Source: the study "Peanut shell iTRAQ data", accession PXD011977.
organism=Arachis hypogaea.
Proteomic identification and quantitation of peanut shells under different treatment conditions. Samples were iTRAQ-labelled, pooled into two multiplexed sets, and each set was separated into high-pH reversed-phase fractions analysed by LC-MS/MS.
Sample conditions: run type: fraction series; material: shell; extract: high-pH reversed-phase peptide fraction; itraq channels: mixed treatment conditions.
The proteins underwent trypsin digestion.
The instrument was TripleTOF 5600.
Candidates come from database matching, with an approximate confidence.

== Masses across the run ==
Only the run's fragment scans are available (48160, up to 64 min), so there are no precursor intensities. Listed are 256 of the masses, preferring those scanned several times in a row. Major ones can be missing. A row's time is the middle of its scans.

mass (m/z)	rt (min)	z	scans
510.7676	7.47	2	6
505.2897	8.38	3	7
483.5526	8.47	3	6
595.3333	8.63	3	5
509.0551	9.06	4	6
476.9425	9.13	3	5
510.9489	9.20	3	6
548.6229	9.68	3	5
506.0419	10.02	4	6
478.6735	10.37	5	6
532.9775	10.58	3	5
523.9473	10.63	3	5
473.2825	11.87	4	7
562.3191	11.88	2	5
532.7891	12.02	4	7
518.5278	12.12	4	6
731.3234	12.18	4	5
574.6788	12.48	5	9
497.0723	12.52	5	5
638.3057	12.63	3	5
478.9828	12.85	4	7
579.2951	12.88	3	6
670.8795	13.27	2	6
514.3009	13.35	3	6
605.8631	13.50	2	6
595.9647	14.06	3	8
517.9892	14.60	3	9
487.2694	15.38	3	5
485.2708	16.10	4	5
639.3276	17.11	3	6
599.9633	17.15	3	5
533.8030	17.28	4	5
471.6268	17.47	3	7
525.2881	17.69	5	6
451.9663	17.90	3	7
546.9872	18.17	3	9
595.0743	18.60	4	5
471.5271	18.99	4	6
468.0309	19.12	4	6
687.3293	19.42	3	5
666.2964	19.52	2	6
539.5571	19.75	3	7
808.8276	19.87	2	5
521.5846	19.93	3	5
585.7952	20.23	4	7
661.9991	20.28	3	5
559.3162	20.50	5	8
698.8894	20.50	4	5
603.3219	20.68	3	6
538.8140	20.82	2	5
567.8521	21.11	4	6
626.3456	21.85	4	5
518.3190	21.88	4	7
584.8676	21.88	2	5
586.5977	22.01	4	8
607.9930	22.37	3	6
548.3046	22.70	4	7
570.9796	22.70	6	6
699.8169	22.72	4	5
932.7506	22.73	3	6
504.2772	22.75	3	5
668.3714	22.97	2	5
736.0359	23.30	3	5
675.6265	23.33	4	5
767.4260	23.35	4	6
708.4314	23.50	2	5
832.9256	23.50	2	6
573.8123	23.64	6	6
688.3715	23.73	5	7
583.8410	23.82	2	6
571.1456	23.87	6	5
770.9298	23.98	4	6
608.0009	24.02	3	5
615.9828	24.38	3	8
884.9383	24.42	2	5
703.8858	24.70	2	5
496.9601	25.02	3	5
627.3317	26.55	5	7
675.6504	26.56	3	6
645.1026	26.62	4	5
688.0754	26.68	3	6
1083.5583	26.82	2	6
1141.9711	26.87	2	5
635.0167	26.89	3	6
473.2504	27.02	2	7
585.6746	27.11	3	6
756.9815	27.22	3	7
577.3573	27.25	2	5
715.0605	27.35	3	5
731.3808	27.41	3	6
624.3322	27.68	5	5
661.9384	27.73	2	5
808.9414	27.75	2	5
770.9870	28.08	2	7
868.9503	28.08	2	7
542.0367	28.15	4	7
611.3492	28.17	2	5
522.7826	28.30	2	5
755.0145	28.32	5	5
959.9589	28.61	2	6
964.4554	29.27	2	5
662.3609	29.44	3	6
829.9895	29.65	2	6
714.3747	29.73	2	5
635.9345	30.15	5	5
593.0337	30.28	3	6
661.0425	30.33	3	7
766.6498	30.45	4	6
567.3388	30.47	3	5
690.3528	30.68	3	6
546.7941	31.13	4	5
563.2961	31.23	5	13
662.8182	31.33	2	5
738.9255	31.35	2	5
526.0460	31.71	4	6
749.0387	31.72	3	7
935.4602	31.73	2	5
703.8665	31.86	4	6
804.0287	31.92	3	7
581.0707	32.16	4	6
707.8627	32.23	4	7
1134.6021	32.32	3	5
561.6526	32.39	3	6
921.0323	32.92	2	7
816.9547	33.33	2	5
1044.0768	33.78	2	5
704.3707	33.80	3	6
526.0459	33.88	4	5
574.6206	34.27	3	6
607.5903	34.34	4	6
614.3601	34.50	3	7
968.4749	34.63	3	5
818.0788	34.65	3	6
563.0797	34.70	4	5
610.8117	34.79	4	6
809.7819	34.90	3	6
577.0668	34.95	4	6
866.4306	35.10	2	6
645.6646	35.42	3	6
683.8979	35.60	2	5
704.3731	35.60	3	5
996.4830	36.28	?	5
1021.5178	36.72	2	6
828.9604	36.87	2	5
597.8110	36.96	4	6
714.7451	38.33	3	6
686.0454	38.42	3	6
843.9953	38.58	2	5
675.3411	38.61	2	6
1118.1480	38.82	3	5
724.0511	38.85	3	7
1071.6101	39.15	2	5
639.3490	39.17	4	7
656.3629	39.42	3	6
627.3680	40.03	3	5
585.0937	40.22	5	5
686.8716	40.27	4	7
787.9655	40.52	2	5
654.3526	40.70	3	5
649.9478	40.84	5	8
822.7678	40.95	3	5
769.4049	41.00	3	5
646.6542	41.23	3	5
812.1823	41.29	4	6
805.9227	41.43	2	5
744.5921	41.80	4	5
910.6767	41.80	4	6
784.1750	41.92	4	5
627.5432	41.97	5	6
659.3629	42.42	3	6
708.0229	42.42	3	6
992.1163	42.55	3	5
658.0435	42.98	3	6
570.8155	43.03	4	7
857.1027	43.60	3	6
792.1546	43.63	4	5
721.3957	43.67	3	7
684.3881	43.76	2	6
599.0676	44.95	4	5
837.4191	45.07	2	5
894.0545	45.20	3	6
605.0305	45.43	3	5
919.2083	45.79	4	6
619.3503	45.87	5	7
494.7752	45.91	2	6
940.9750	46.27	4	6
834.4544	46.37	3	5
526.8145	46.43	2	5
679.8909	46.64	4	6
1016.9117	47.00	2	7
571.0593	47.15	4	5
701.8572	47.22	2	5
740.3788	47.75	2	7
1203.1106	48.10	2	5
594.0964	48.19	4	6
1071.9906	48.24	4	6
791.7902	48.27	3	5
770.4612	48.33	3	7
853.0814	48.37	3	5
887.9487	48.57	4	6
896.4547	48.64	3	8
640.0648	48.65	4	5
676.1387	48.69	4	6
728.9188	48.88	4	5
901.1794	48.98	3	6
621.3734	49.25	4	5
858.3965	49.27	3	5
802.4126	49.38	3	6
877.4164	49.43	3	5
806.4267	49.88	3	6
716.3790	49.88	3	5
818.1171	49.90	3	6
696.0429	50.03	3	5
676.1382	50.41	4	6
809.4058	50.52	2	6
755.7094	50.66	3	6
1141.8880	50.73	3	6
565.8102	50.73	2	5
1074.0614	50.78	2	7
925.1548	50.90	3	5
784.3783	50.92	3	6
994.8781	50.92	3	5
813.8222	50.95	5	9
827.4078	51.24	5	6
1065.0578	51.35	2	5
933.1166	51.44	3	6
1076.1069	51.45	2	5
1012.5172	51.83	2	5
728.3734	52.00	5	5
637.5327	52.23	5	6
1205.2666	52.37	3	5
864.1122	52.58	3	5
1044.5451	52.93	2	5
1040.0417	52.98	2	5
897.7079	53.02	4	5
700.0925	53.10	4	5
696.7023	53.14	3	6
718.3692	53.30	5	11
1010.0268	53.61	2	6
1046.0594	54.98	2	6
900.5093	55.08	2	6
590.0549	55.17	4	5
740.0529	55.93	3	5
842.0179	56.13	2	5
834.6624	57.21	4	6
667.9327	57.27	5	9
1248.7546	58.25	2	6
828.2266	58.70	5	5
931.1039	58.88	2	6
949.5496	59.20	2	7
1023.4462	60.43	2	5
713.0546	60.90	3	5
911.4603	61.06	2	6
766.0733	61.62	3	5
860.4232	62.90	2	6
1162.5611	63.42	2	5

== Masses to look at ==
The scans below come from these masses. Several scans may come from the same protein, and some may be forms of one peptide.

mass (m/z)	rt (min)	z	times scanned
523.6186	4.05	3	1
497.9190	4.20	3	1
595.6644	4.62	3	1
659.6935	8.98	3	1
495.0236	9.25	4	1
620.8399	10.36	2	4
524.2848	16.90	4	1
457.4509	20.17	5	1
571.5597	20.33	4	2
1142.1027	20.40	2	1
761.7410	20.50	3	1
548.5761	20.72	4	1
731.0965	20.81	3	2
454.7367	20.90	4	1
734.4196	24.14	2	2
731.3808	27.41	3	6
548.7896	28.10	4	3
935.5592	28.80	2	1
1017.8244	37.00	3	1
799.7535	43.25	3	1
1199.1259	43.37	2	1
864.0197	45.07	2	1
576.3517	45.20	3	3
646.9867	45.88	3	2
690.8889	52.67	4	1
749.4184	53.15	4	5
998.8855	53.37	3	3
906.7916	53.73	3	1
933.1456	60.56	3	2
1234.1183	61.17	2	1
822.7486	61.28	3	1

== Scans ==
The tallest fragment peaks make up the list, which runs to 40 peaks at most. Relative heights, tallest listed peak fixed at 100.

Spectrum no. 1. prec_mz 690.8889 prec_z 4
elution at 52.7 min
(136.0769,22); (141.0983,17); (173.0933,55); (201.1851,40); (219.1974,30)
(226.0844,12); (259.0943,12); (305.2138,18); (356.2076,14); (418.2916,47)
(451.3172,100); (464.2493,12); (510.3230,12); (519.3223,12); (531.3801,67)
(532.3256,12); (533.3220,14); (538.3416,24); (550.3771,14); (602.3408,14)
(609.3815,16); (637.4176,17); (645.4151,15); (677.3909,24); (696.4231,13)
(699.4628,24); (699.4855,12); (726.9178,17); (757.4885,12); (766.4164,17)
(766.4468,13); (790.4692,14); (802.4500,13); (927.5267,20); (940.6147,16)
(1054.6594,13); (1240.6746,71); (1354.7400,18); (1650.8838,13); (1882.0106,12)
Sequences that fit: {"[+304.2054]-TLGVDHVVDLVSENVIESVK[+304.2054]": "98%"}
Assignments:
- y1+, 451.3172
- b9+, 1240.6746
- b10++, 677.3909
- b6+, 927.5267
- whole tag, 305.2138
- y3+, 637.4176
- b11++, 726.9178
- y8-H2O++, 602.3408
- y2+, 550.3771
- b5+, 790.4692
- b13-H2O+, 1650.8838
- y4+, 766.4468
- b15+, 1882.0106

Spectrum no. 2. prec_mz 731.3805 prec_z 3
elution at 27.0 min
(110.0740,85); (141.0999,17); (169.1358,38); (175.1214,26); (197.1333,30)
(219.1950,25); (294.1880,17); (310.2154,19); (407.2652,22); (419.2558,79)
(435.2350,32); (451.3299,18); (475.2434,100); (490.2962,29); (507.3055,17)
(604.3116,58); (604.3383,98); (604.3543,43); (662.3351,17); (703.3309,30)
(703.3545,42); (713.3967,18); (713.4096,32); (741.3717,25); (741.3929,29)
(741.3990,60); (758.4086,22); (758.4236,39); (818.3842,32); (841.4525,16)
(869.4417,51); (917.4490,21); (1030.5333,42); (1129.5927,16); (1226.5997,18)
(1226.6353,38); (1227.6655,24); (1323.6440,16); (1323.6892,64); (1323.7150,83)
Sequences that fit: {"[+304.2054]-NANHQPPVLVDLDWNR": "99%"}
Assignments:
- y3+, 475.2434
- b3+, 604.3383
- imm H, 110.0740
- y11+, 1323.7150
- b1+, 419.2558
- b5+, 869.4417
- y5+, 703.3545
- y8+, 1030.5333
- y10+, 1226.6353
- b5++, 435.2350
- y6+, 818.3842
- b2+, 490.2962
- b4+, 741.3929
- y1+, 175.1214
- int(PPVL), 407.2652
- y7+, 917.4490
- int(PVL), 310.2154
- a4+, 713.3967
- y9+, 1129.5927

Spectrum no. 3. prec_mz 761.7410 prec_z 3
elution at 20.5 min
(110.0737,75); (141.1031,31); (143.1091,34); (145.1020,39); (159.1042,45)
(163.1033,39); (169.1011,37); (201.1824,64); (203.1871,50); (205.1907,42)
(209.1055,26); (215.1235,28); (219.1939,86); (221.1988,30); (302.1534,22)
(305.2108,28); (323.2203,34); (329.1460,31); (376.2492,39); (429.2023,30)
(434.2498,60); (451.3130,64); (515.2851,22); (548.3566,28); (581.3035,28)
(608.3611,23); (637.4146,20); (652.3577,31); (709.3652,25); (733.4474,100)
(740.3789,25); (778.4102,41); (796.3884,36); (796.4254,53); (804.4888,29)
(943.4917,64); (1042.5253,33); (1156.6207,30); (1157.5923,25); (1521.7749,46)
Sequences that fit: {"[+304.2054]-EFAGSFVNVSHAPNAK[+304.2054]": "90%"}
Assignments:
- y4+, 733.4474
- imm H, 110.0737
- b6+, 943.4917
- y1+, 451.3130
- b1+, 434.2498
- b5+, 796.4254
- b5-H2O+, 778.4102
- b3+, 652.3577
- y5+, 804.4888
- whole tag, 305.2108
- b11++, 740.3789

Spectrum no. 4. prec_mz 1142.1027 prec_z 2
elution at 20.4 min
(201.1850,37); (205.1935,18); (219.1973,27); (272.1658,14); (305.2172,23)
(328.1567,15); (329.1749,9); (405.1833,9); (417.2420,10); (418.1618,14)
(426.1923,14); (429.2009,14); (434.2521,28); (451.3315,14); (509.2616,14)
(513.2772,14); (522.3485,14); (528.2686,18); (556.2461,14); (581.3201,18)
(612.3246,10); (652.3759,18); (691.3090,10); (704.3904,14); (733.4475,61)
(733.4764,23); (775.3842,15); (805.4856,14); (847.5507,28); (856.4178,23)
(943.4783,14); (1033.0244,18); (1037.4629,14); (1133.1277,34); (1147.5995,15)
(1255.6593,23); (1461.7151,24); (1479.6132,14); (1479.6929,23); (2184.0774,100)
Same neutral mass as scan 3, at another charge and at about the same time. Shared peaks include scan 3's b1+, b6+ and y4+.
Sequences that fit: {"[+304.2054]-EFAGSFVNVSHAPNAK[+304.2054]": "90%"}
Assignments:
- y4+, 733.4475
- b1+, 434.2521
- b9+, 1255.6593
- b2+, 581.3201
- b6+, 943.4783
- y2+, 522.3485

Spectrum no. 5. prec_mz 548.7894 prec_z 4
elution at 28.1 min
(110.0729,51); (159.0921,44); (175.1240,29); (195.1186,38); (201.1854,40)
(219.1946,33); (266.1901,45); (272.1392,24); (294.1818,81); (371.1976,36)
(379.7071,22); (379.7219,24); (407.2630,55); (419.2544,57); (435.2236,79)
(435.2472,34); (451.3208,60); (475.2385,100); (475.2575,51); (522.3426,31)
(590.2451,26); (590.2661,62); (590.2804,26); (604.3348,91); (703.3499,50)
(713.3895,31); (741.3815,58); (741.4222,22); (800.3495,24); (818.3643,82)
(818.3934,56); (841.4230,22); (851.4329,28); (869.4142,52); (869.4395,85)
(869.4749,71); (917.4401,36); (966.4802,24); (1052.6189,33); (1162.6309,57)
The same neutral mass as scan 2, in a different charge state. The peaks in common include that scan's b3+, b4+, b5+, b5++, y3+, y5+, y6+ and y7+.
Sequences that fit: {"[+304.2054]-NANHQPPVLVDLDWNR": "99%"}
Assignments:
- y3+, 475.2385
- b3+, 604.3348
- b5+, 869.4395
- int(PPV), 294.1818
- b5++, 435.2236
- y4+, 590.2661
- b4+, 741.3815
- b1+, 419.2544
- b8+, 1162.6309
- y6+, 818.3934
- int(PPVL), 407.2630
- imm H, 110.0729
- y5+, 703.3499
- imm W, 159.0921
- b4++, 371.1976
- y7+, 917.4401
- b5-H2O+, 851.4329
- y2-NH3+, 272.1392

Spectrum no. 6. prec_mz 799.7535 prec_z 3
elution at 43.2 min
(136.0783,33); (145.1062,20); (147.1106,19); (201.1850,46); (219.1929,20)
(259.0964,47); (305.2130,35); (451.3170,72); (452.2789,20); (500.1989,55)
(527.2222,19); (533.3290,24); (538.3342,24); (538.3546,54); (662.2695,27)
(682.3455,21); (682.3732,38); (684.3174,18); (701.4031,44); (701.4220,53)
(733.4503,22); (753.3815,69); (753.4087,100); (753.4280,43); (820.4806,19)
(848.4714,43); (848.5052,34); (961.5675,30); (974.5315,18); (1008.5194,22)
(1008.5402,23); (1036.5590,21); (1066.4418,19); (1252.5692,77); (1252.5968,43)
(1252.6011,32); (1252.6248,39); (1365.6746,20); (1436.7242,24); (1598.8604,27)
Sequences that fit: {"[+304.2054]-FTEAPSAEDLALFYSK[+304.2054]": "99%"}
Assignments:
- b4+, 753.4087
- y1+, 451.3170
- int(PSAED), 500.1989
- y2+, 538.3546
- y3+, 701.4220
- y4+, 848.4714
- b3+, 682.3732
- whole tag, 305.2130
- imm Y, 136.0783
- b9+, 1252.6011
- y5+, 961.5675
- b11+, 1436.7242
- b7+, 1008.5402
- b1+, 452.2789
- b10+, 1365.6746

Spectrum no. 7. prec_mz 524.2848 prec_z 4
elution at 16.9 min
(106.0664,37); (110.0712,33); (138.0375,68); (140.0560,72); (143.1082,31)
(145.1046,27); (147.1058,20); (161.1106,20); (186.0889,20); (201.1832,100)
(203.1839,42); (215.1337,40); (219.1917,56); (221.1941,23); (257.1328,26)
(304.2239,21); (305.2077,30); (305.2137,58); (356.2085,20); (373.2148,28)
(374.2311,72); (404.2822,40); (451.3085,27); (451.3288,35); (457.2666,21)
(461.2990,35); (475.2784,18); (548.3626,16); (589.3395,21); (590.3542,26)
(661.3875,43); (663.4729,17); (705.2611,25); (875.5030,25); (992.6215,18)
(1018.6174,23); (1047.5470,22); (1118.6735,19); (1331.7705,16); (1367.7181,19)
Sequences that fit: no peptide assigned

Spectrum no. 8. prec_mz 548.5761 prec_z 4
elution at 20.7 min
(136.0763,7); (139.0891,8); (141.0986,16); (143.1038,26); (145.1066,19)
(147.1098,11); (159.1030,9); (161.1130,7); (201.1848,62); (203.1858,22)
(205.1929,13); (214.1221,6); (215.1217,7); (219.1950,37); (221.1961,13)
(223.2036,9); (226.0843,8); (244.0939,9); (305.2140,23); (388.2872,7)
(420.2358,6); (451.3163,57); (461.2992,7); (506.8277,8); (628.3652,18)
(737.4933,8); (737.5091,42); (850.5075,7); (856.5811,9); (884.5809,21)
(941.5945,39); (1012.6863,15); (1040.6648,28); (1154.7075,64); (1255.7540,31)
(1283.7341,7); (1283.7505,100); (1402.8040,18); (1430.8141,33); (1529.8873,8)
Sequences that fit: {"[+304.2054]-K[+304.2054]FGVNEFVNPK[+304.2054]": "99%"}
Assignments:
- b6+, 1283.7505
- b5+, 1154.7075
- y1+, 451.3163
- b1+, 737.5091
- b3+, 941.5945
- b7+, 1430.8141
- a6+, 1255.7540
- b4+, 1040.6648
- b2+, 884.5809
- int(NE), 244.0939
- a2+, 856.5811
- b8+, 1529.8873

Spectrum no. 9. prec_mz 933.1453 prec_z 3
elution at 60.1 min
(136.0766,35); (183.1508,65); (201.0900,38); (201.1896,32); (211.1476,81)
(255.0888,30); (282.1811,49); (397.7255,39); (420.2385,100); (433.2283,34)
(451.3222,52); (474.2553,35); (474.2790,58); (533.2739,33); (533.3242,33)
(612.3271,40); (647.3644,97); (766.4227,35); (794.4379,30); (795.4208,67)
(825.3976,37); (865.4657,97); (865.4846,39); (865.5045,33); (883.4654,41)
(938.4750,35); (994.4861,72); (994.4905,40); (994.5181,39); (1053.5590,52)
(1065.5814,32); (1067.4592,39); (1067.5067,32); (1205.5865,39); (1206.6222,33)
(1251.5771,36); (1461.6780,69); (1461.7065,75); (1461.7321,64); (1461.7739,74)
Sequences that fit: {"[+304.2054]-N[+0.9840]LNFAEAASLPLAIETAYEGLER": "90%"}
Assignments:
- b1+, 420.2385
- b3+, 647.3644
- b5+, 865.4657
- y13+, 1461.7739
- int(PLA), 282.1811
- b9-H2O+, 1205.5865
- b6+, 994.5181
- imm Y, 136.0766
- y8+, 938.4750
- b2+, 533.3242
- y9+, 1067.5067
- b4+, 794.4379

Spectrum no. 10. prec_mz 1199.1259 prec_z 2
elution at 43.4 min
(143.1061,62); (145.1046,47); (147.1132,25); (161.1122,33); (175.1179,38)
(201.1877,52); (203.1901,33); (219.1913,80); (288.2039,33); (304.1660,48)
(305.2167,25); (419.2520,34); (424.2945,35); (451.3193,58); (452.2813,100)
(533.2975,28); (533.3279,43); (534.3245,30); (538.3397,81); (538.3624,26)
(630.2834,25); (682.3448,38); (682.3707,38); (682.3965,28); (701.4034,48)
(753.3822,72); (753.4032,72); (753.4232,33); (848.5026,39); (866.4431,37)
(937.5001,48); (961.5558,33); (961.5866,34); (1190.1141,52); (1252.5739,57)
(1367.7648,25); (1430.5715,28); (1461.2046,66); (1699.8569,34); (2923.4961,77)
The same neutral mass as scan 6, at another charge and at about the same time. Recurring here: that scan's b1+, b3+, b4+, y1+ and y5+.
Sequences that fit: {"[+304.2054]-FTEAPSAEDLALFYSK[+304.2054]": "99%"}
Assignments:
- b1+, 452.2813
- y2+, 538.3397
- b4+, 753.4032
- y1+, 451.3193
- b6+, 937.5001
- y3+, 701.4034
- b3+, 682.3707
- a1+, 424.2945
- y5+, 961.5558

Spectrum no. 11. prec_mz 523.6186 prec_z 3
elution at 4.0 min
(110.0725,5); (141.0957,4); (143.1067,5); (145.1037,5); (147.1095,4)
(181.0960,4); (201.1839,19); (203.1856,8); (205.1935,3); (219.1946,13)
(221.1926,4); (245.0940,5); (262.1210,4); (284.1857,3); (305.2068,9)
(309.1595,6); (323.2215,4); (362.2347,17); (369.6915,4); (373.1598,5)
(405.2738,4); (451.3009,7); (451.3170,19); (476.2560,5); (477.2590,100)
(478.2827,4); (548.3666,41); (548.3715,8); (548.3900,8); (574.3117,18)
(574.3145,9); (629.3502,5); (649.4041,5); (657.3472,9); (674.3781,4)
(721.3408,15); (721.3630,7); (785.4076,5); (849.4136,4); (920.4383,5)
Sequences that fit: {"[+304.2054]-GDPM[+15.9949]QATPK[+304.2054]": "99%"}
Assignments:
- b2+, 477.2590
- y1+, 451.3170
- b1+, 362.2347
- b4+, 721.3408
- b4-CH4SO+, 657.3472
- b3+, 574.3145
- y2+, 548.3715
- b5-CH4SO+, 785.4076
- b6+, 920.4383
- int(PM[+15.9949]), 245.0940
- b5+, 849.4136

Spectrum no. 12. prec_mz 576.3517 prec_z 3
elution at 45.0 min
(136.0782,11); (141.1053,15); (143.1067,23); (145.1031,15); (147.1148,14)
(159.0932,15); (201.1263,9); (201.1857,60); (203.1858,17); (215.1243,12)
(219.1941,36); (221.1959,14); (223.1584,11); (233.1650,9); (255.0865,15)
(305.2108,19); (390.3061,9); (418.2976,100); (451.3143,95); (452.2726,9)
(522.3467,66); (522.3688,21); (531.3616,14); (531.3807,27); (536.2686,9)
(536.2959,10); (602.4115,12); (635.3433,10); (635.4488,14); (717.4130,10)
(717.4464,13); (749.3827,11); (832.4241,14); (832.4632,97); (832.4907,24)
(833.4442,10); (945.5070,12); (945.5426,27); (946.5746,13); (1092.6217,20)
Sequences that fit: {"[+304.2054]-LLADDLFLAK[+304.2054]": "99%"}
Assignments:
- b1+, 418.2976
- b5+, 832.4632
- y1+, 451.3143
- y2+, 522.3467
- b6+, 945.5426
- b2+, 531.3807
- b7+, 1092.6217
- whole tag, 305.2108
- y3+, 635.4488
- b4+, 717.4464
- b3+, 602.4115
- a1+, 390.3061

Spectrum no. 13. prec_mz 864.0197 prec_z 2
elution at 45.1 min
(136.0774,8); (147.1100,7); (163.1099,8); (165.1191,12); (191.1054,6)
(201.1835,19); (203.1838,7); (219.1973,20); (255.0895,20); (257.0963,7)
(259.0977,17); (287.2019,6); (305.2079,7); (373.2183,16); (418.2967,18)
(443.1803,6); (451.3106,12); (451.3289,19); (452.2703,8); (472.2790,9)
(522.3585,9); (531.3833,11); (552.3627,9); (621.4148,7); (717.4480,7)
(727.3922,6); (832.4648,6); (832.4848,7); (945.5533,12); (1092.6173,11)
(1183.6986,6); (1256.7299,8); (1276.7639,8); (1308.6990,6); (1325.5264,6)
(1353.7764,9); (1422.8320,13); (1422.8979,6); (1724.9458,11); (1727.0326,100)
Same neutral mass as scan 12, in a different charge state and at about the same time. Shared peaks include scan 12's b1+, b2+, b4+, b5+, b6+, b7+, y1+ and y2+.
Sequences that fit: {"[+304.2054]-LLADDLFLAK[+304.2054]": "99%"}
Assignments:
- b1+, 418.2967
- y1+, 451.3106
- b6+, 945.5533
- b2+, 531.3833
- b7+, 1092.6173
- y2+, 522.3585
- b9+, 1276.7639
- b4+, 717.4480
- b5+, 832.4648

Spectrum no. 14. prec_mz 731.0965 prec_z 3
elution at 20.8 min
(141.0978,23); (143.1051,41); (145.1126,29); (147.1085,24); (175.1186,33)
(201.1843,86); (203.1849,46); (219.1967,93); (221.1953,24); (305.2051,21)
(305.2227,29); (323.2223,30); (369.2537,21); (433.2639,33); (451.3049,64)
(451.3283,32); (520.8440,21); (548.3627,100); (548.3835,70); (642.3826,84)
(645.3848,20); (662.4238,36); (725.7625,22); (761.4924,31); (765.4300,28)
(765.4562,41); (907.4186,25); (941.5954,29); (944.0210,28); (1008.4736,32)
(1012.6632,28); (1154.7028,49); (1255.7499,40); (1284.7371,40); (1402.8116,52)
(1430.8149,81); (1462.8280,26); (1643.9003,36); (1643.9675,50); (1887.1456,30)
Same neutral mass as scan 8, at another charge and at about the same time. The peaks in common include scan 8's b3+, b5+ and b7+.
Sequences that fit: {"[+304.2054]-K[+304.2054]FGVNEFVNPK[+304.2054]": "99%"}
Assignments:
- y2+, 548.3627
- b6++, 642.3826
- b7+, 1430.8149
- b9+, 1643.9675
- b5+, 1154.7028
- b8++, 765.4562
- y3+, 662.4238
- y4+, 761.4924
- b3+, 941.5954
- b1++, 369.2537
- b4++, 520.8440
- y3-NH3+, 645.3848

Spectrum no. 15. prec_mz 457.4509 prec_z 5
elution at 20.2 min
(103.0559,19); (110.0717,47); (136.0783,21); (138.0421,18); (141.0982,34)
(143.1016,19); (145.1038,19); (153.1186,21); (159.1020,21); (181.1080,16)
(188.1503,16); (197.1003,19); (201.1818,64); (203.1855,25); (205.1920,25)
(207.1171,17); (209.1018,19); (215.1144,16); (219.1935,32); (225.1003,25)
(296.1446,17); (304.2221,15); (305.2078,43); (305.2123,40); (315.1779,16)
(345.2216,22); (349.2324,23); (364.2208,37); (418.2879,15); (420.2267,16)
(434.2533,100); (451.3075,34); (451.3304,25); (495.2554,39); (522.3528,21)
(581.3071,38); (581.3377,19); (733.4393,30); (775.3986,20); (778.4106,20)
Same neutral mass as scan 4, in a different charge state and at about the same time. The peaks in common include scan 4's b1+, y2+ and y4+.
Sequences that fit: {"[+304.2054]-EFAGSFVNVSHAPNAK[+304.2054]": "60%", "anything else": "40%"}
Assignments:
- b1+, 434.2533
- imm H, 110.0717
- whole tag, 305.2123
- y4+, 733.4393
- y2+, 522.3528
- b5-H2O+, 778.4106

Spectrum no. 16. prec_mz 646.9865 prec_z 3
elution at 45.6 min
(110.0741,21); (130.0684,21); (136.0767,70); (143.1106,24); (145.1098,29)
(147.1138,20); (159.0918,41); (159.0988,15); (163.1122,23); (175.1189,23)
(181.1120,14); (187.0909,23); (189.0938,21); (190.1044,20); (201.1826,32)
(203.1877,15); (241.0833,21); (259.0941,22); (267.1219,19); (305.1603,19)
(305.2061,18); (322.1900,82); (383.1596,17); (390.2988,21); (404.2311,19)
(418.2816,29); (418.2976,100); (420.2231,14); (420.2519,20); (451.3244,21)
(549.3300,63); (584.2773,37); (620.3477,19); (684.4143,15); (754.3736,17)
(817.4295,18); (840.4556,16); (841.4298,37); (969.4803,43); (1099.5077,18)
Sequences that fit: {"[+304.2054]-LMYQEESGLFDFR": "99%"}
Assignments:
- b1+, 418.2976
- y2+, 322.1900
- imm Y, 136.0767
- b2+, 549.3300
- y4+, 584.2773
- y7+, 841.4298
- y1+, 175.1189
- int(EE), 259.0941
- a1+, 390.2988
- int(EE-H2O), 241.0833
- y2-NH3+, 305.1603
- y9+, 1099.5077
- y6+, 754.3736
- b4+, 840.4556
- a3+, 684.4143

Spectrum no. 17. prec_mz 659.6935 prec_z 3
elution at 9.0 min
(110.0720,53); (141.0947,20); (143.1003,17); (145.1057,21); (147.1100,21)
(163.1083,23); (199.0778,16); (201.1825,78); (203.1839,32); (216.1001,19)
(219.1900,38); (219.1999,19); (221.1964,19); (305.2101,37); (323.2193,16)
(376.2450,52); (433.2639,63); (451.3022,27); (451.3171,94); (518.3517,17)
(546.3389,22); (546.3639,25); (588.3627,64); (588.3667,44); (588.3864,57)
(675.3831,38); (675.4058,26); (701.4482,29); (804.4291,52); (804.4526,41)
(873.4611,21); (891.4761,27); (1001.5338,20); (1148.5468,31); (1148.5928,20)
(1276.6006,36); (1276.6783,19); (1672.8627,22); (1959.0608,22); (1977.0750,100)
Sequences that fit: {"[+304.2054]-AGLEESQEQIHK[+304.2054]": "99%"}
Assignments:
- prec+, 1977.0750
- y1+, 451.3171
- b2+, 433.2639
- y2+, 588.3864
- imm H, 110.0720
- b5+, 804.4291
- b1+, 376.2450
- whole tag, 305.2101
- y3+, 701.4482
- b6+, 891.4761
- b4+, 675.4058
- b3+, 546.3639
- b6-H2O+, 873.4611
- b7-H2O+, 1001.5338
- b8+, 1148.5928
- a3+, 518.3517

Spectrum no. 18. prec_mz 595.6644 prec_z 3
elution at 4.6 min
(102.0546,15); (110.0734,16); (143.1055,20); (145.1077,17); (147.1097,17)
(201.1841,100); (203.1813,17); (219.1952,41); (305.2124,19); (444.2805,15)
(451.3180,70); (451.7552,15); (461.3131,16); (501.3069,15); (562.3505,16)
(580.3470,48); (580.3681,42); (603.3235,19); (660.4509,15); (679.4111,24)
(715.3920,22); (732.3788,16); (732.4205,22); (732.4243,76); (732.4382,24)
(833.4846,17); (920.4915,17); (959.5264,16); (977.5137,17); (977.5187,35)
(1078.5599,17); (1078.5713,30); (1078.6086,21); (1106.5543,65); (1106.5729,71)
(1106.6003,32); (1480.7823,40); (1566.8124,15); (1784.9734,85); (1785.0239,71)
Sequences that fit: {"[+304.2054]-RGVDTSGEVEK[+304.2054]": "99%"}
Assignments:
- b4+, 732.4243
- b8+, 1106.5729
- y1+, 451.3180
- y2+, 580.3681
- b7+, 977.5187
- a8+, 1078.5713
- b4-NH3+, 715.3920
- b9++, 603.3235
- whole tag, 305.2124
- b5+, 833.4846
- b1+, 461.3131
- b7-H2O+, 959.5264
- y2-H2O+, 562.3505
- imm E, 102.0546
- b6-H2O++, 451.7552
- b2-NH3+, 501.3069

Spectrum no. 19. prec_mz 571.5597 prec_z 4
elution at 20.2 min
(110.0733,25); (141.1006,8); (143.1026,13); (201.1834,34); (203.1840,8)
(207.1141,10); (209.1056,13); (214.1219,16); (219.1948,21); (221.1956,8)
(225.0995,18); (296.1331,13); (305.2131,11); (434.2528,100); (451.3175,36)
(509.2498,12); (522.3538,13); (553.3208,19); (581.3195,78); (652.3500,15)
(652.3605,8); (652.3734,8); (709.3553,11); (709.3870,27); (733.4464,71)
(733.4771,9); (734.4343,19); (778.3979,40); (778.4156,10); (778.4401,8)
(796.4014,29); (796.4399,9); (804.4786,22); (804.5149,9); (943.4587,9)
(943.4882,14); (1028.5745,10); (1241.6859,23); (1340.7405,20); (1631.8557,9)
Same neutral mass as scan 3, in a different charge state and at about the same time. Recurring here: scan 3's b1+, b3+, b6+, y1+, y4+ and y5+.
Sequences that fit: {"[+304.2054]-EFAGSFVNVSHAPNAK[+304.2054]": "99%"}
Assignments:
- b1+, 434.2528
- b2+, 581.3195
- y4+, 733.4464
- b5-H2O+, 778.3979
- y1+, 451.3175
- b5+, 796.4014
- b4+, 709.3870
- imm H, 110.0733
- y9+, 1241.6859
- y5+, 804.4786
- y10+, 1340.7405
- a2+, 553.3208
- b6+, 943.4882
- y2+, 522.3538
- int(SHA), 296.1331
- whole tag, 305.2131
- y7+, 1028.5745
- y13+, 1631.8557
- b3+, 652.3605

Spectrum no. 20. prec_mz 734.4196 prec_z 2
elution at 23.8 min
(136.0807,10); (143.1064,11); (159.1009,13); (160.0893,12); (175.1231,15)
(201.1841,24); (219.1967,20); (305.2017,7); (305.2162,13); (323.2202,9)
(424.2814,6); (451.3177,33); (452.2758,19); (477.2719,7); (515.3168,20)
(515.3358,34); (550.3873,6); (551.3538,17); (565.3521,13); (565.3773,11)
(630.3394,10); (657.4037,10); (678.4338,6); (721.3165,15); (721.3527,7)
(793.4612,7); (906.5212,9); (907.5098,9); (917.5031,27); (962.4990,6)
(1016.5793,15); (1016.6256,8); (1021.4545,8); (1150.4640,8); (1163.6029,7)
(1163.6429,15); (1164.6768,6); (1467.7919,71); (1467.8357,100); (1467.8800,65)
Sequences that fit: {"[+304.2054]-FVVTSN[+0.9840]GAVLR": "60%", "anything else": "40%"}
Assignments:
- y5+, 515.3358
- y9+, 917.5031
- b1+, 452.2758
- b2+, 551.3538
- y10+, 1016.5793
- b9-NH3+, 1163.6429
- y1+, 175.1231
- whole tag, 305.2162
- a1+, 424.2814

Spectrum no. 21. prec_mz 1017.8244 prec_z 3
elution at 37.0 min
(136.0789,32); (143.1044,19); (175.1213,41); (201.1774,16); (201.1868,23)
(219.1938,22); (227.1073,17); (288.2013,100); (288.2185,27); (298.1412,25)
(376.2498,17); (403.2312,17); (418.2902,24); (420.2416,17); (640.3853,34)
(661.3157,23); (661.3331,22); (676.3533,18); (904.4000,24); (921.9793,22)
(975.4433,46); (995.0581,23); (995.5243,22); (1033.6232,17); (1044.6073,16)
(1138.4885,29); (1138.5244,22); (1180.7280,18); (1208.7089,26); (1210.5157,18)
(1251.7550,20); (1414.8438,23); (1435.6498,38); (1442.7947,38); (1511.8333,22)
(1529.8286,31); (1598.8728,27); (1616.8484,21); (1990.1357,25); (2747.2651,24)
Sequences that fit: {"[+304.2054]-LLRPGGYFAYSSPEAYAQDEEDLR": "99%"}
Assignments:
- y2+, 288.2013
- y8+, 975.4433
- y1+, 175.1213
- y12+, 1435.6498
- b10+, 1442.7947
- b9++, 640.3853
- b11+, 1529.8286
- y9+, 1138.4885
- b12-H2O+, 1598.8728
- b8+, 1208.7089
- int(PEA), 298.1412
- b22-NH3+, 2747.2651
- y7+, 904.4000
- b1+, 418.2902
- y5+, 661.3157
- b14++, 921.9793
- b11-H2O+, 1511.8333
- b12+, 1616.8484
- y3+, 403.2312
- b7-NH3+, 1044.6073

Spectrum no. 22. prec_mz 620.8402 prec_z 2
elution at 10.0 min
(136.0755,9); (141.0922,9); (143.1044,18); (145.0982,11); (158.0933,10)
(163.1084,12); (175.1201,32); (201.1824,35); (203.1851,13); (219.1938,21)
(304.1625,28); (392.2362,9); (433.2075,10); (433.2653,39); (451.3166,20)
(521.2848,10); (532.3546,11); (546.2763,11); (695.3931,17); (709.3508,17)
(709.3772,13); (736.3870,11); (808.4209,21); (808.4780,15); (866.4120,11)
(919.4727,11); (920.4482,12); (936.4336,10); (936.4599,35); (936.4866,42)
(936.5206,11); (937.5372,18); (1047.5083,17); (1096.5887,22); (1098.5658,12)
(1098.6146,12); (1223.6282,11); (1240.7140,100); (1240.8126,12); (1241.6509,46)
Sequences that fit: {"[+304.2054]-QVYIEER": "99%"}
Assignments:
- b1+, 433.2653
- y1+, 175.1201
- y2+, 304.1625
- y6+, 808.4209
- b5+, 937.5372
- b3+, 695.3931
- y5+, 709.3508
- b4+, 808.4780
- y3+, 433.2075
- y1-NH3+, 158.0933
- imm Y, 136.0755

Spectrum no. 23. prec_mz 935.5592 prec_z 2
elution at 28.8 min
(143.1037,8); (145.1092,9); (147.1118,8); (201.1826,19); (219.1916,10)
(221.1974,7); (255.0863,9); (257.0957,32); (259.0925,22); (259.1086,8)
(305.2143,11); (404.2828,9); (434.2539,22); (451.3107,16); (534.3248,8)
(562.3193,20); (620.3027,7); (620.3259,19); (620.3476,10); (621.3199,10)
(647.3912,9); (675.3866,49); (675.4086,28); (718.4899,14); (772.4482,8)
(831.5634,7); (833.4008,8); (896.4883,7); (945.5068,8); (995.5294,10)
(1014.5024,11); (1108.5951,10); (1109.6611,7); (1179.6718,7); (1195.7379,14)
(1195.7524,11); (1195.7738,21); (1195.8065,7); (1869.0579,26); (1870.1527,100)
Sequences that fit: {"[+304.2054]-EQLPPGILGPIK[+304.2054]": "90%"}
Assignments:
- b3+, 675.4086
- b1+, 434.2539
- y9+, 1195.7738
- b2+, 562.3193
- y1+, 451.3107
- y4+, 718.4899
- whole tag, 305.2143
- a3+, 647.3912
- a2+, 534.3248
- b4+, 772.4482
- y5+, 831.5634

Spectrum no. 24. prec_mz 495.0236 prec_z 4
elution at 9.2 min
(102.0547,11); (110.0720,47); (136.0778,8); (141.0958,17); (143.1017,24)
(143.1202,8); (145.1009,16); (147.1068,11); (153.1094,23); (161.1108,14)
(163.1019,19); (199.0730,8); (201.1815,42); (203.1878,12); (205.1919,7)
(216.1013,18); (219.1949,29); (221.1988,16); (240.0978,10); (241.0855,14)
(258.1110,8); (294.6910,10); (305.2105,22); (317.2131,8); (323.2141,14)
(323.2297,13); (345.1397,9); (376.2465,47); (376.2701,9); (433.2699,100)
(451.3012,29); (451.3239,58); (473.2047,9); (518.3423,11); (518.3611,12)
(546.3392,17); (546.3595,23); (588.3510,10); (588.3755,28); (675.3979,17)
Same neutral mass as scan 17, in a different charge state and at about the same time. Shared peaks include scan 17's b1+, b2+, b3+, b4+, y1+ and y2+.
Sequences that fit: {"[+304.2054]-AGLEESQEQIHK[+304.2054]": "99%"}
Assignments:
- b2+, 433.2699
- y1+, 451.3239
- imm H, 110.0720
- b1+, 376.2465
- y2+, 588.3755
- b3+, 546.3595
- whole tag, 305.2105
- b4+, 675.3979
- a3+, 518.3611
- imm E, 102.0547
- y2++, 294.6910
- int(ESQ), 345.1397

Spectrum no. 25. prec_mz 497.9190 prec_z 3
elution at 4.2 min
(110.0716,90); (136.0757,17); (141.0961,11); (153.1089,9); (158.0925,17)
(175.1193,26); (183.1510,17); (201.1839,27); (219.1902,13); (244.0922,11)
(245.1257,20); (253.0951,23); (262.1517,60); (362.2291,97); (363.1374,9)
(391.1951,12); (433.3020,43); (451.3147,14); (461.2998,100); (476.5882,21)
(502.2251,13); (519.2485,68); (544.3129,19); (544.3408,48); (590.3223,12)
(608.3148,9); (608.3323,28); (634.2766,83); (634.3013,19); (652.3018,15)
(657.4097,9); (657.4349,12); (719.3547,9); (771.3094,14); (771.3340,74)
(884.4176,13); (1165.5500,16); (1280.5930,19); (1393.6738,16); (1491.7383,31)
Sequences that fit: {"[+304.2054]-GVM[+15.9949]IHDQESR": "99%"}
Assignments:
- b2+, 461.2998
- b1+, 362.2291
- imm H, 110.0716
- y5+, 634.2766
- y6+, 771.3340
- y4+, 519.2485
- y2+, 262.1517
- b3-CH4SO+, 544.3408
- a2+, 433.3020
- prec+, 1491.7383
- b3+, 608.3323
- y1+, 175.1193
- prec-CH4SO+++, 476.5882
- y2-NH3+, 245.1257
- y1-NH3+, 158.0925
- y4-NH3+, 502.2251
- y7+, 884.4176
- b3-H2O+, 590.3223
- y3+, 391.1951
- int(DQ), 244.0922

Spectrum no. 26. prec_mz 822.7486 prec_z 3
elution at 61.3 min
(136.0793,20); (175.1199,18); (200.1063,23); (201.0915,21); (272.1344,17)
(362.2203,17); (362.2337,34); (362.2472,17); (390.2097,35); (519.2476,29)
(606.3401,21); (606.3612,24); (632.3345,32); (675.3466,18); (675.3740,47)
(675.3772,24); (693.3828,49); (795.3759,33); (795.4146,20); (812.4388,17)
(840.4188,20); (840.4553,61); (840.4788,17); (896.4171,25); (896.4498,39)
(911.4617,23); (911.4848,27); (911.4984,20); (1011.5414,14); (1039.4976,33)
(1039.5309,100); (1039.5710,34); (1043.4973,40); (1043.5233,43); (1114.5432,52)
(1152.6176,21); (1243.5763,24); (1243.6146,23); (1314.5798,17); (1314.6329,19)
Sequences that fit: {"[+304.2054]-GPFSFAQLAEAFTYLETNR": "99%"}
Assignments:
- b5+, 840.4553
- y9+, 1114.5432
- b4+, 693.3828
- y8+, 1043.5233
- y7+, 896.4498
- y3+, 390.2097
- b1+, 362.2337
- b7+, 1039.5710
- y5+, 632.3345
- y4+, 519.2476
- y10+, 1243.5763
- b4-H2O+, 675.3772
- b3+, 606.3612
- b8+, 1152.6176
- b6+, 911.4984
- y6+, 795.4146
- y11+, 1314.6329
- y1+, 175.1199
- y2-NH3+, 272.1344

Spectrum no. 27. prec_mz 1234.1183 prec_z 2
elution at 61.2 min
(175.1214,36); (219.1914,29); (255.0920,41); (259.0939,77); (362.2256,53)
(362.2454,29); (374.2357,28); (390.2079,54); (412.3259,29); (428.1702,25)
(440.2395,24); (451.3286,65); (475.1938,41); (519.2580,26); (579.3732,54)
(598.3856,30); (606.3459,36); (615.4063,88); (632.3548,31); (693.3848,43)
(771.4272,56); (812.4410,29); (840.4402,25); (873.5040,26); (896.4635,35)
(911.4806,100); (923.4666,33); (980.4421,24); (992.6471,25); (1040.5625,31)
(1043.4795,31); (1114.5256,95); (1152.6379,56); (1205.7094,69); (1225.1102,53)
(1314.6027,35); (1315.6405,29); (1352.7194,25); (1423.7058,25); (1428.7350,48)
Sequences that fit: {"[+304.2054]-GPFSFAQLAEAFTYLETNR via the M+1 peak": "99%"}
Assignments:
- b6+, 911.4806
- b8+, 1152.6379
- y3+, 390.2079
- prec-NH3++, 1225.1102
- b4+, 693.3848
- y1+, 175.1214
- b3+, 606.3459
- y7+, 896.4635
- y4+, 519.2580
- b5+, 840.4402
- b10+, 1352.7194

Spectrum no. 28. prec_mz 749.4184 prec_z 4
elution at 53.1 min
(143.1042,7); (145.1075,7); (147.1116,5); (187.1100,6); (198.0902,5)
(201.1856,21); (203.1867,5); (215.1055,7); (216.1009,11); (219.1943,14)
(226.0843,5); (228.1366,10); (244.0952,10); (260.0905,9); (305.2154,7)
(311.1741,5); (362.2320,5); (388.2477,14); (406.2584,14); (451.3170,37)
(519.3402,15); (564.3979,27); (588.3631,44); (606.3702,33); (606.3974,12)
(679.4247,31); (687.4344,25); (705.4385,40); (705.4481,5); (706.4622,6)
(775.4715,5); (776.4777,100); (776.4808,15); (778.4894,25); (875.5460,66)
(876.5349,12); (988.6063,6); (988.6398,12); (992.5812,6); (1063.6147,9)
Sequences that fit: {"[+304.2054]-TLSVAVINESGDINTIADVVDLK[+304.2054]": "99%"}
Assignments:
- b6+, 875.5460
- b3-H2O+, 588.3631
- y1+, 451.3170
- b3+, 606.3702
- y3+, 679.4247
- y2+, 564.3979
- y4+, 778.4894
- b4-H2O+, 687.4344
- b5+, 776.4808
- b2+, 519.3402
- b1+, 406.2584
- b7+, 988.6398
- y7+, 1063.6147
- y6+, 992.5812
- b4+, 705.4481

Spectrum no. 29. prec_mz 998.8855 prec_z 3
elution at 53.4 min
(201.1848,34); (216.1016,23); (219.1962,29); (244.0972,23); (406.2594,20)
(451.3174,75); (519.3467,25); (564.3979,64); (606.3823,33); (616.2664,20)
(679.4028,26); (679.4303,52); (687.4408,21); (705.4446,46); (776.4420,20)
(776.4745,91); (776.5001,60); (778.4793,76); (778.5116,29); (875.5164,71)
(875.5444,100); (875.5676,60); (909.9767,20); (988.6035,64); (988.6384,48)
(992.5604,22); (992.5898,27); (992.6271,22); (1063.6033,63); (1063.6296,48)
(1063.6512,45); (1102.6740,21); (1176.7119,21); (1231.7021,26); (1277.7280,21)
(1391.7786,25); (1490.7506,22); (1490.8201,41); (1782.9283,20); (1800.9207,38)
The same neutral mass as scan 28, in a different charge state and at about the same time. Recurring here: scan 28's b5+, b6+, b7+, y1+, y2+, y3+, y6+ and y7+.
Sequences that fit: {"[+304.2054]-TLSVAVINESGDINTIADVVDLK[+304.2054]": "99%"}
Assignments:
- b6+, 875.5444
- b5+, 776.4745
- y1+, 451.3174
- y2+, 564.3979
- y3+, 679.4303
- y7+, 1063.6296
- b7+, 988.6384
- b4+, 705.4446
- b12+, 1490.8201
- b3+, 606.3823
- y4+, 778.5116
- y6+, 992.5898
- b9+, 1231.7021
- y10+, 1391.7786
- b2+, 519.3467
- b8+, 1102.6740
- b4-H2O+, 687.4408
- y8+, 1176.7119
- b1+, 406.2594

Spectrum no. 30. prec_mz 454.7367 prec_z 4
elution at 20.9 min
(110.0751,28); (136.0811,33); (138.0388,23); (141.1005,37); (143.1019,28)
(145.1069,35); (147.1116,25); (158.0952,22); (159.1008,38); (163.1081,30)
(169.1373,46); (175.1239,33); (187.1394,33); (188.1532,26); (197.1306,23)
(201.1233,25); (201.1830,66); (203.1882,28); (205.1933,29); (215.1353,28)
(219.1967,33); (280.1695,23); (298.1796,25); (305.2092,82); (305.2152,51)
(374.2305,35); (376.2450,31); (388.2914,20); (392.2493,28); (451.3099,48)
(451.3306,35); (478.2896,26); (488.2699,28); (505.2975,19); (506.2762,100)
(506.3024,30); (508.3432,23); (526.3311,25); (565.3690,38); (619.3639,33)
Sequences that fit: no peptide assigned

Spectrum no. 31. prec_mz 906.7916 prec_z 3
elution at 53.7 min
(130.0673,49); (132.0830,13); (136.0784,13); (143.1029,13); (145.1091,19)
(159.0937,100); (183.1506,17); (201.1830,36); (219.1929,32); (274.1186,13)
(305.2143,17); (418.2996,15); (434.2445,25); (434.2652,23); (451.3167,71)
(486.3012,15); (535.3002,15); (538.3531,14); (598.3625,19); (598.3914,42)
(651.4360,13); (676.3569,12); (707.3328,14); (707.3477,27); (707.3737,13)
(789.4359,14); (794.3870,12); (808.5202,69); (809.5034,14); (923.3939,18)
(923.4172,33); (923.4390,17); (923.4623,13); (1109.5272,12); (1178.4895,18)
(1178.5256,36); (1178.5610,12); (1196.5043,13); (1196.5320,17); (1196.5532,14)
Sequences that fit: {"[+304.2054]-ETGN[+0.9840]SEWSWLDVSNPIFK[+304.2054]": "95%"}
Assignments:
- imm W, 159.0937
- y1+, 451.3167
- y4+, 808.5202
- b8-H2O+, 1178.5256
- b6+, 923.4172
- b4+, 707.3477
- b8+, 1196.5320
- b2+, 535.3002
- int(WS), 274.1186
- b5+, 794.3870

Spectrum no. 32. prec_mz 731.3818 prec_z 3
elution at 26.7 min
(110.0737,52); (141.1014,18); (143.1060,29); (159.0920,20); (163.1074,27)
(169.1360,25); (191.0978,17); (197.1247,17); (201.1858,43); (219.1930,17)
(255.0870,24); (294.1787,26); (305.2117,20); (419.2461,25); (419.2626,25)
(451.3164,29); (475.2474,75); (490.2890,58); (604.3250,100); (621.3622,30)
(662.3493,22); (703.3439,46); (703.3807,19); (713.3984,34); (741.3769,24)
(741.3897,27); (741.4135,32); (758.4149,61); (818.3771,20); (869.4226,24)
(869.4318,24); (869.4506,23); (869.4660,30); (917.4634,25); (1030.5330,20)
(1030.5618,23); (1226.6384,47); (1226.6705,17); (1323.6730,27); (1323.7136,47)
The same precursor as scan 2 and at about the same time. Shared peaks include scan 2's b5+, y3+, y5+, y6+, y7+, y8+, y10+ and y11+.
Sequences that fit: {"[+304.2054]-NANHQPPVLVDLDWNR": "99%"}
Assignments:
- b3+, 604.3250
- y3+, 475.2474
- b2+, 490.2890
- imm H, 110.0737
- y11+, 1323.7136
- y10+, 1226.6384
- y5+, 703.3439
- a4+, 713.3984
- int(PPVLVD), 621.3622
- b4+, 741.3897
- int(PPV), 294.1787
- b1+, 419.2626
- y7+, 917.4634
- b5+, 869.4506
- y11++, 662.3493
- imm W, 159.0920
- whole tag, 305.2117
- y8+, 1030.5330
- y6+, 818.3771

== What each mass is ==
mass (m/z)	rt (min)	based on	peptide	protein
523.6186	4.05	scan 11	[+304.2054]-GDPM[+15.9949]QATPK[+304.2054]	Tyrosinase copper-binding domain-containing protein (A0A445DRB1)
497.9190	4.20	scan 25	[+304.2054]-GVM[+15.9949]IHDQESR	Alcohol dehydrogenase 1 (A0A445BSX5)
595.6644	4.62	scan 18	[+304.2054]-RGVDTSGEVEK[+304.2054]	a variant or close relative of Tyrosinase copper-binding domain-containing protein (A0A445DRB1)
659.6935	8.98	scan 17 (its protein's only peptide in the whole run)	[+304.2054]-AGLEESQEQIHK[+304.2054]	Small ribosomal subunit protein uS10 domain-containing protein (A0A445EG00) (rests on one peptide)
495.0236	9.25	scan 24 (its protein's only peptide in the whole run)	[+304.2054]-AGLEESQEQIHK[+304.2054]	Small ribosomal subunit protein uS10 domain-containing protein (A0A445EG00) (rests on one peptide)
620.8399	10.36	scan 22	[+304.2054]-QVYIEER	G3BP-like protein (A0A445CPT4)
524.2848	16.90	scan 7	no label	-
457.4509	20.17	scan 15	[+304.2054]-EFAGSFVNVSHAPNAK[+304.2054] (uncertain)	Tyrosinase copper-binding domain-containing protein (A0A445DRB1), if the peptide is right
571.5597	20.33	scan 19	[+304.2054]-EFAGSFVNVSHAPNAK[+304.2054]	Tyrosinase copper-binding domain-containing protein (A0A445DRB1)
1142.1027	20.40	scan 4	[+304.2054]-EFAGSFVNVSHAPNAK[+304.2054]	Tyrosinase copper-binding domain-containing protein (A0A445DRB1)
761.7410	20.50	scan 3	[+304.2054]-EFAGSFVNVSHAPNAK[+304.2054]	Tyrosinase copper-binding domain-containing protein (A0A445DRB1)
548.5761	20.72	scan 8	[+304.2054]-K[+304.2054]FGVNEFVNPK[+304.2054]	Alcohol dehydrogenase 1 (A0A445BSX5)
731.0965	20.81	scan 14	[+304.2054]-K[+304.2054]FGVNEFVNPK[+304.2054]	Alcohol dehydrogenase 1 (A0A445BSX5)
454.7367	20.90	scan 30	no label	-
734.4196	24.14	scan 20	[+304.2054]-FVVTSN[+0.9840]GAVLR (uncertain)	Enoyl reductase (ER) domain-containing protein (A0A445DPJ0), if the peptide is right
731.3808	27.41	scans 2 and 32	[+304.2054]-NANHQPPVLVDLDWNR	Tyrosinase copper-binding domain-containing protein (A0A445DRB1)
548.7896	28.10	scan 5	[+304.2054]-NANHQPPVLVDLDWNR	Tyrosinase copper-binding domain-containing protein (A0A445DRB1)
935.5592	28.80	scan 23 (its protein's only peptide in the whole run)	[+304.2054]-EQLPPGILGPIK[+304.2054]	Sialidase domain-containing protein (A0A445AV55) (rests on one peptide)
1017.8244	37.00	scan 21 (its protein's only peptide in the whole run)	[+304.2054]-LLRPGGYFAYSSPEAYAQDEEDLR	Methyltransferase (A0A445BI49) (rests on one peptide)
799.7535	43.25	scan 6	[+304.2054]-FTEAPSAEDLALFYSK[+304.2054]	acylaminoacyl-peptidase (A0A445AJ02)
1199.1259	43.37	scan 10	[+304.2054]-FTEAPSAEDLALFYSK[+304.2054]	acylaminoacyl-peptidase (A0A445AJ02)
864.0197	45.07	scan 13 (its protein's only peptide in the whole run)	[+304.2054]-LLADDLFLAK[+304.2054]	DYW domain-containing protein (A0A445A6W8) (rests on one peptide)
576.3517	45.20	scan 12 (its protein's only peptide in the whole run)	[+304.2054]-LLADDLFLAK[+304.2054]	DYW domain-containing protein (A0A445A6W8) (rests on one peptide)
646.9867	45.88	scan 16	[+304.2054]-LMYQEESGLFDFR	Alcohol dehydrogenase 1 (A0A445BSX5)
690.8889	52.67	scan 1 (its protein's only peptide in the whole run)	[+304.2054]-TLGVDHVVDLVSENVIESVK[+304.2054]	Enoyl reductase (ER) domain-containing protein (A0A445B632) (rests on one peptide)
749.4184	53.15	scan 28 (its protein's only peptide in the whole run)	[+304.2054]-TLSVAVINESGDINTIADVVDLK[+304.2054]	a variant or close relative of Legume lectin domain-containing protein (A0A445BCW5) (rests on one peptide)
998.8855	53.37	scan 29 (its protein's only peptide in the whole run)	[+304.2054]-TLSVAVINESGDINTIADVVDLK[+304.2054]	a variant or close relative of Legume lectin domain-containing protein (A0A445BCW5) (rests on one peptide)
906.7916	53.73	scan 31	[+304.2054]-ETGN[+0.9840]SEWSWLDVSNPIFK[+304.2054]	acylaminoacyl-peptidase (A0A445AJ02)
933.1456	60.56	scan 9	[+304.2054]-N[+0.9840]LNFAEAASLPLAIETAYEGLER	Enoyl reductase (ER) domain-containing protein (A0A445DPJ0)
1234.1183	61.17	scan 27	[+304.2054]-GPFSFAQLAEAFTYLETNR via the M+1 peak	Enoyl reductase (ER) domain-containing protein (A0A445DPJ0)
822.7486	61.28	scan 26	[+304.2054]-GPFSFAQLAEAFTYLETNR	Enoyl reductase (ER) domain-containing protein (A0A445DPJ0)

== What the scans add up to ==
- Scans 2, 3, 4, 5, 11, 18, 19 and 32: 4 peptides of Tyrosinase copper-binding domain-containing protein (Ahy_A03g011642, A0A445DRB1) or of its close relatives. Scan 15 may belong here too.
- Scans 6, 10 and 31: 2 peptides of acylaminoacyl-peptidase (Ahy_B02g060597, A0A445AJ02). These scans cover residues 469-486 and 680-695 of its 772 residues.
- Scans 8, 14, 16 and 25: 3 peptides of Alcohol dehydrogenase 1 (Ahy_A08g038116, A0A445BSX5). These scans cover residues 124-133, 238-248 and 619-631 of its 985 residues.
- Scans 9, 26 and 27: 2 peptides of Enoyl reductase (ER) domain-containing protein (Ahy_A03g011091, A0A445DPJ0). These scans cover residues 198-220 and 356-374 of its 385 residues. Scan 20 may belong here too.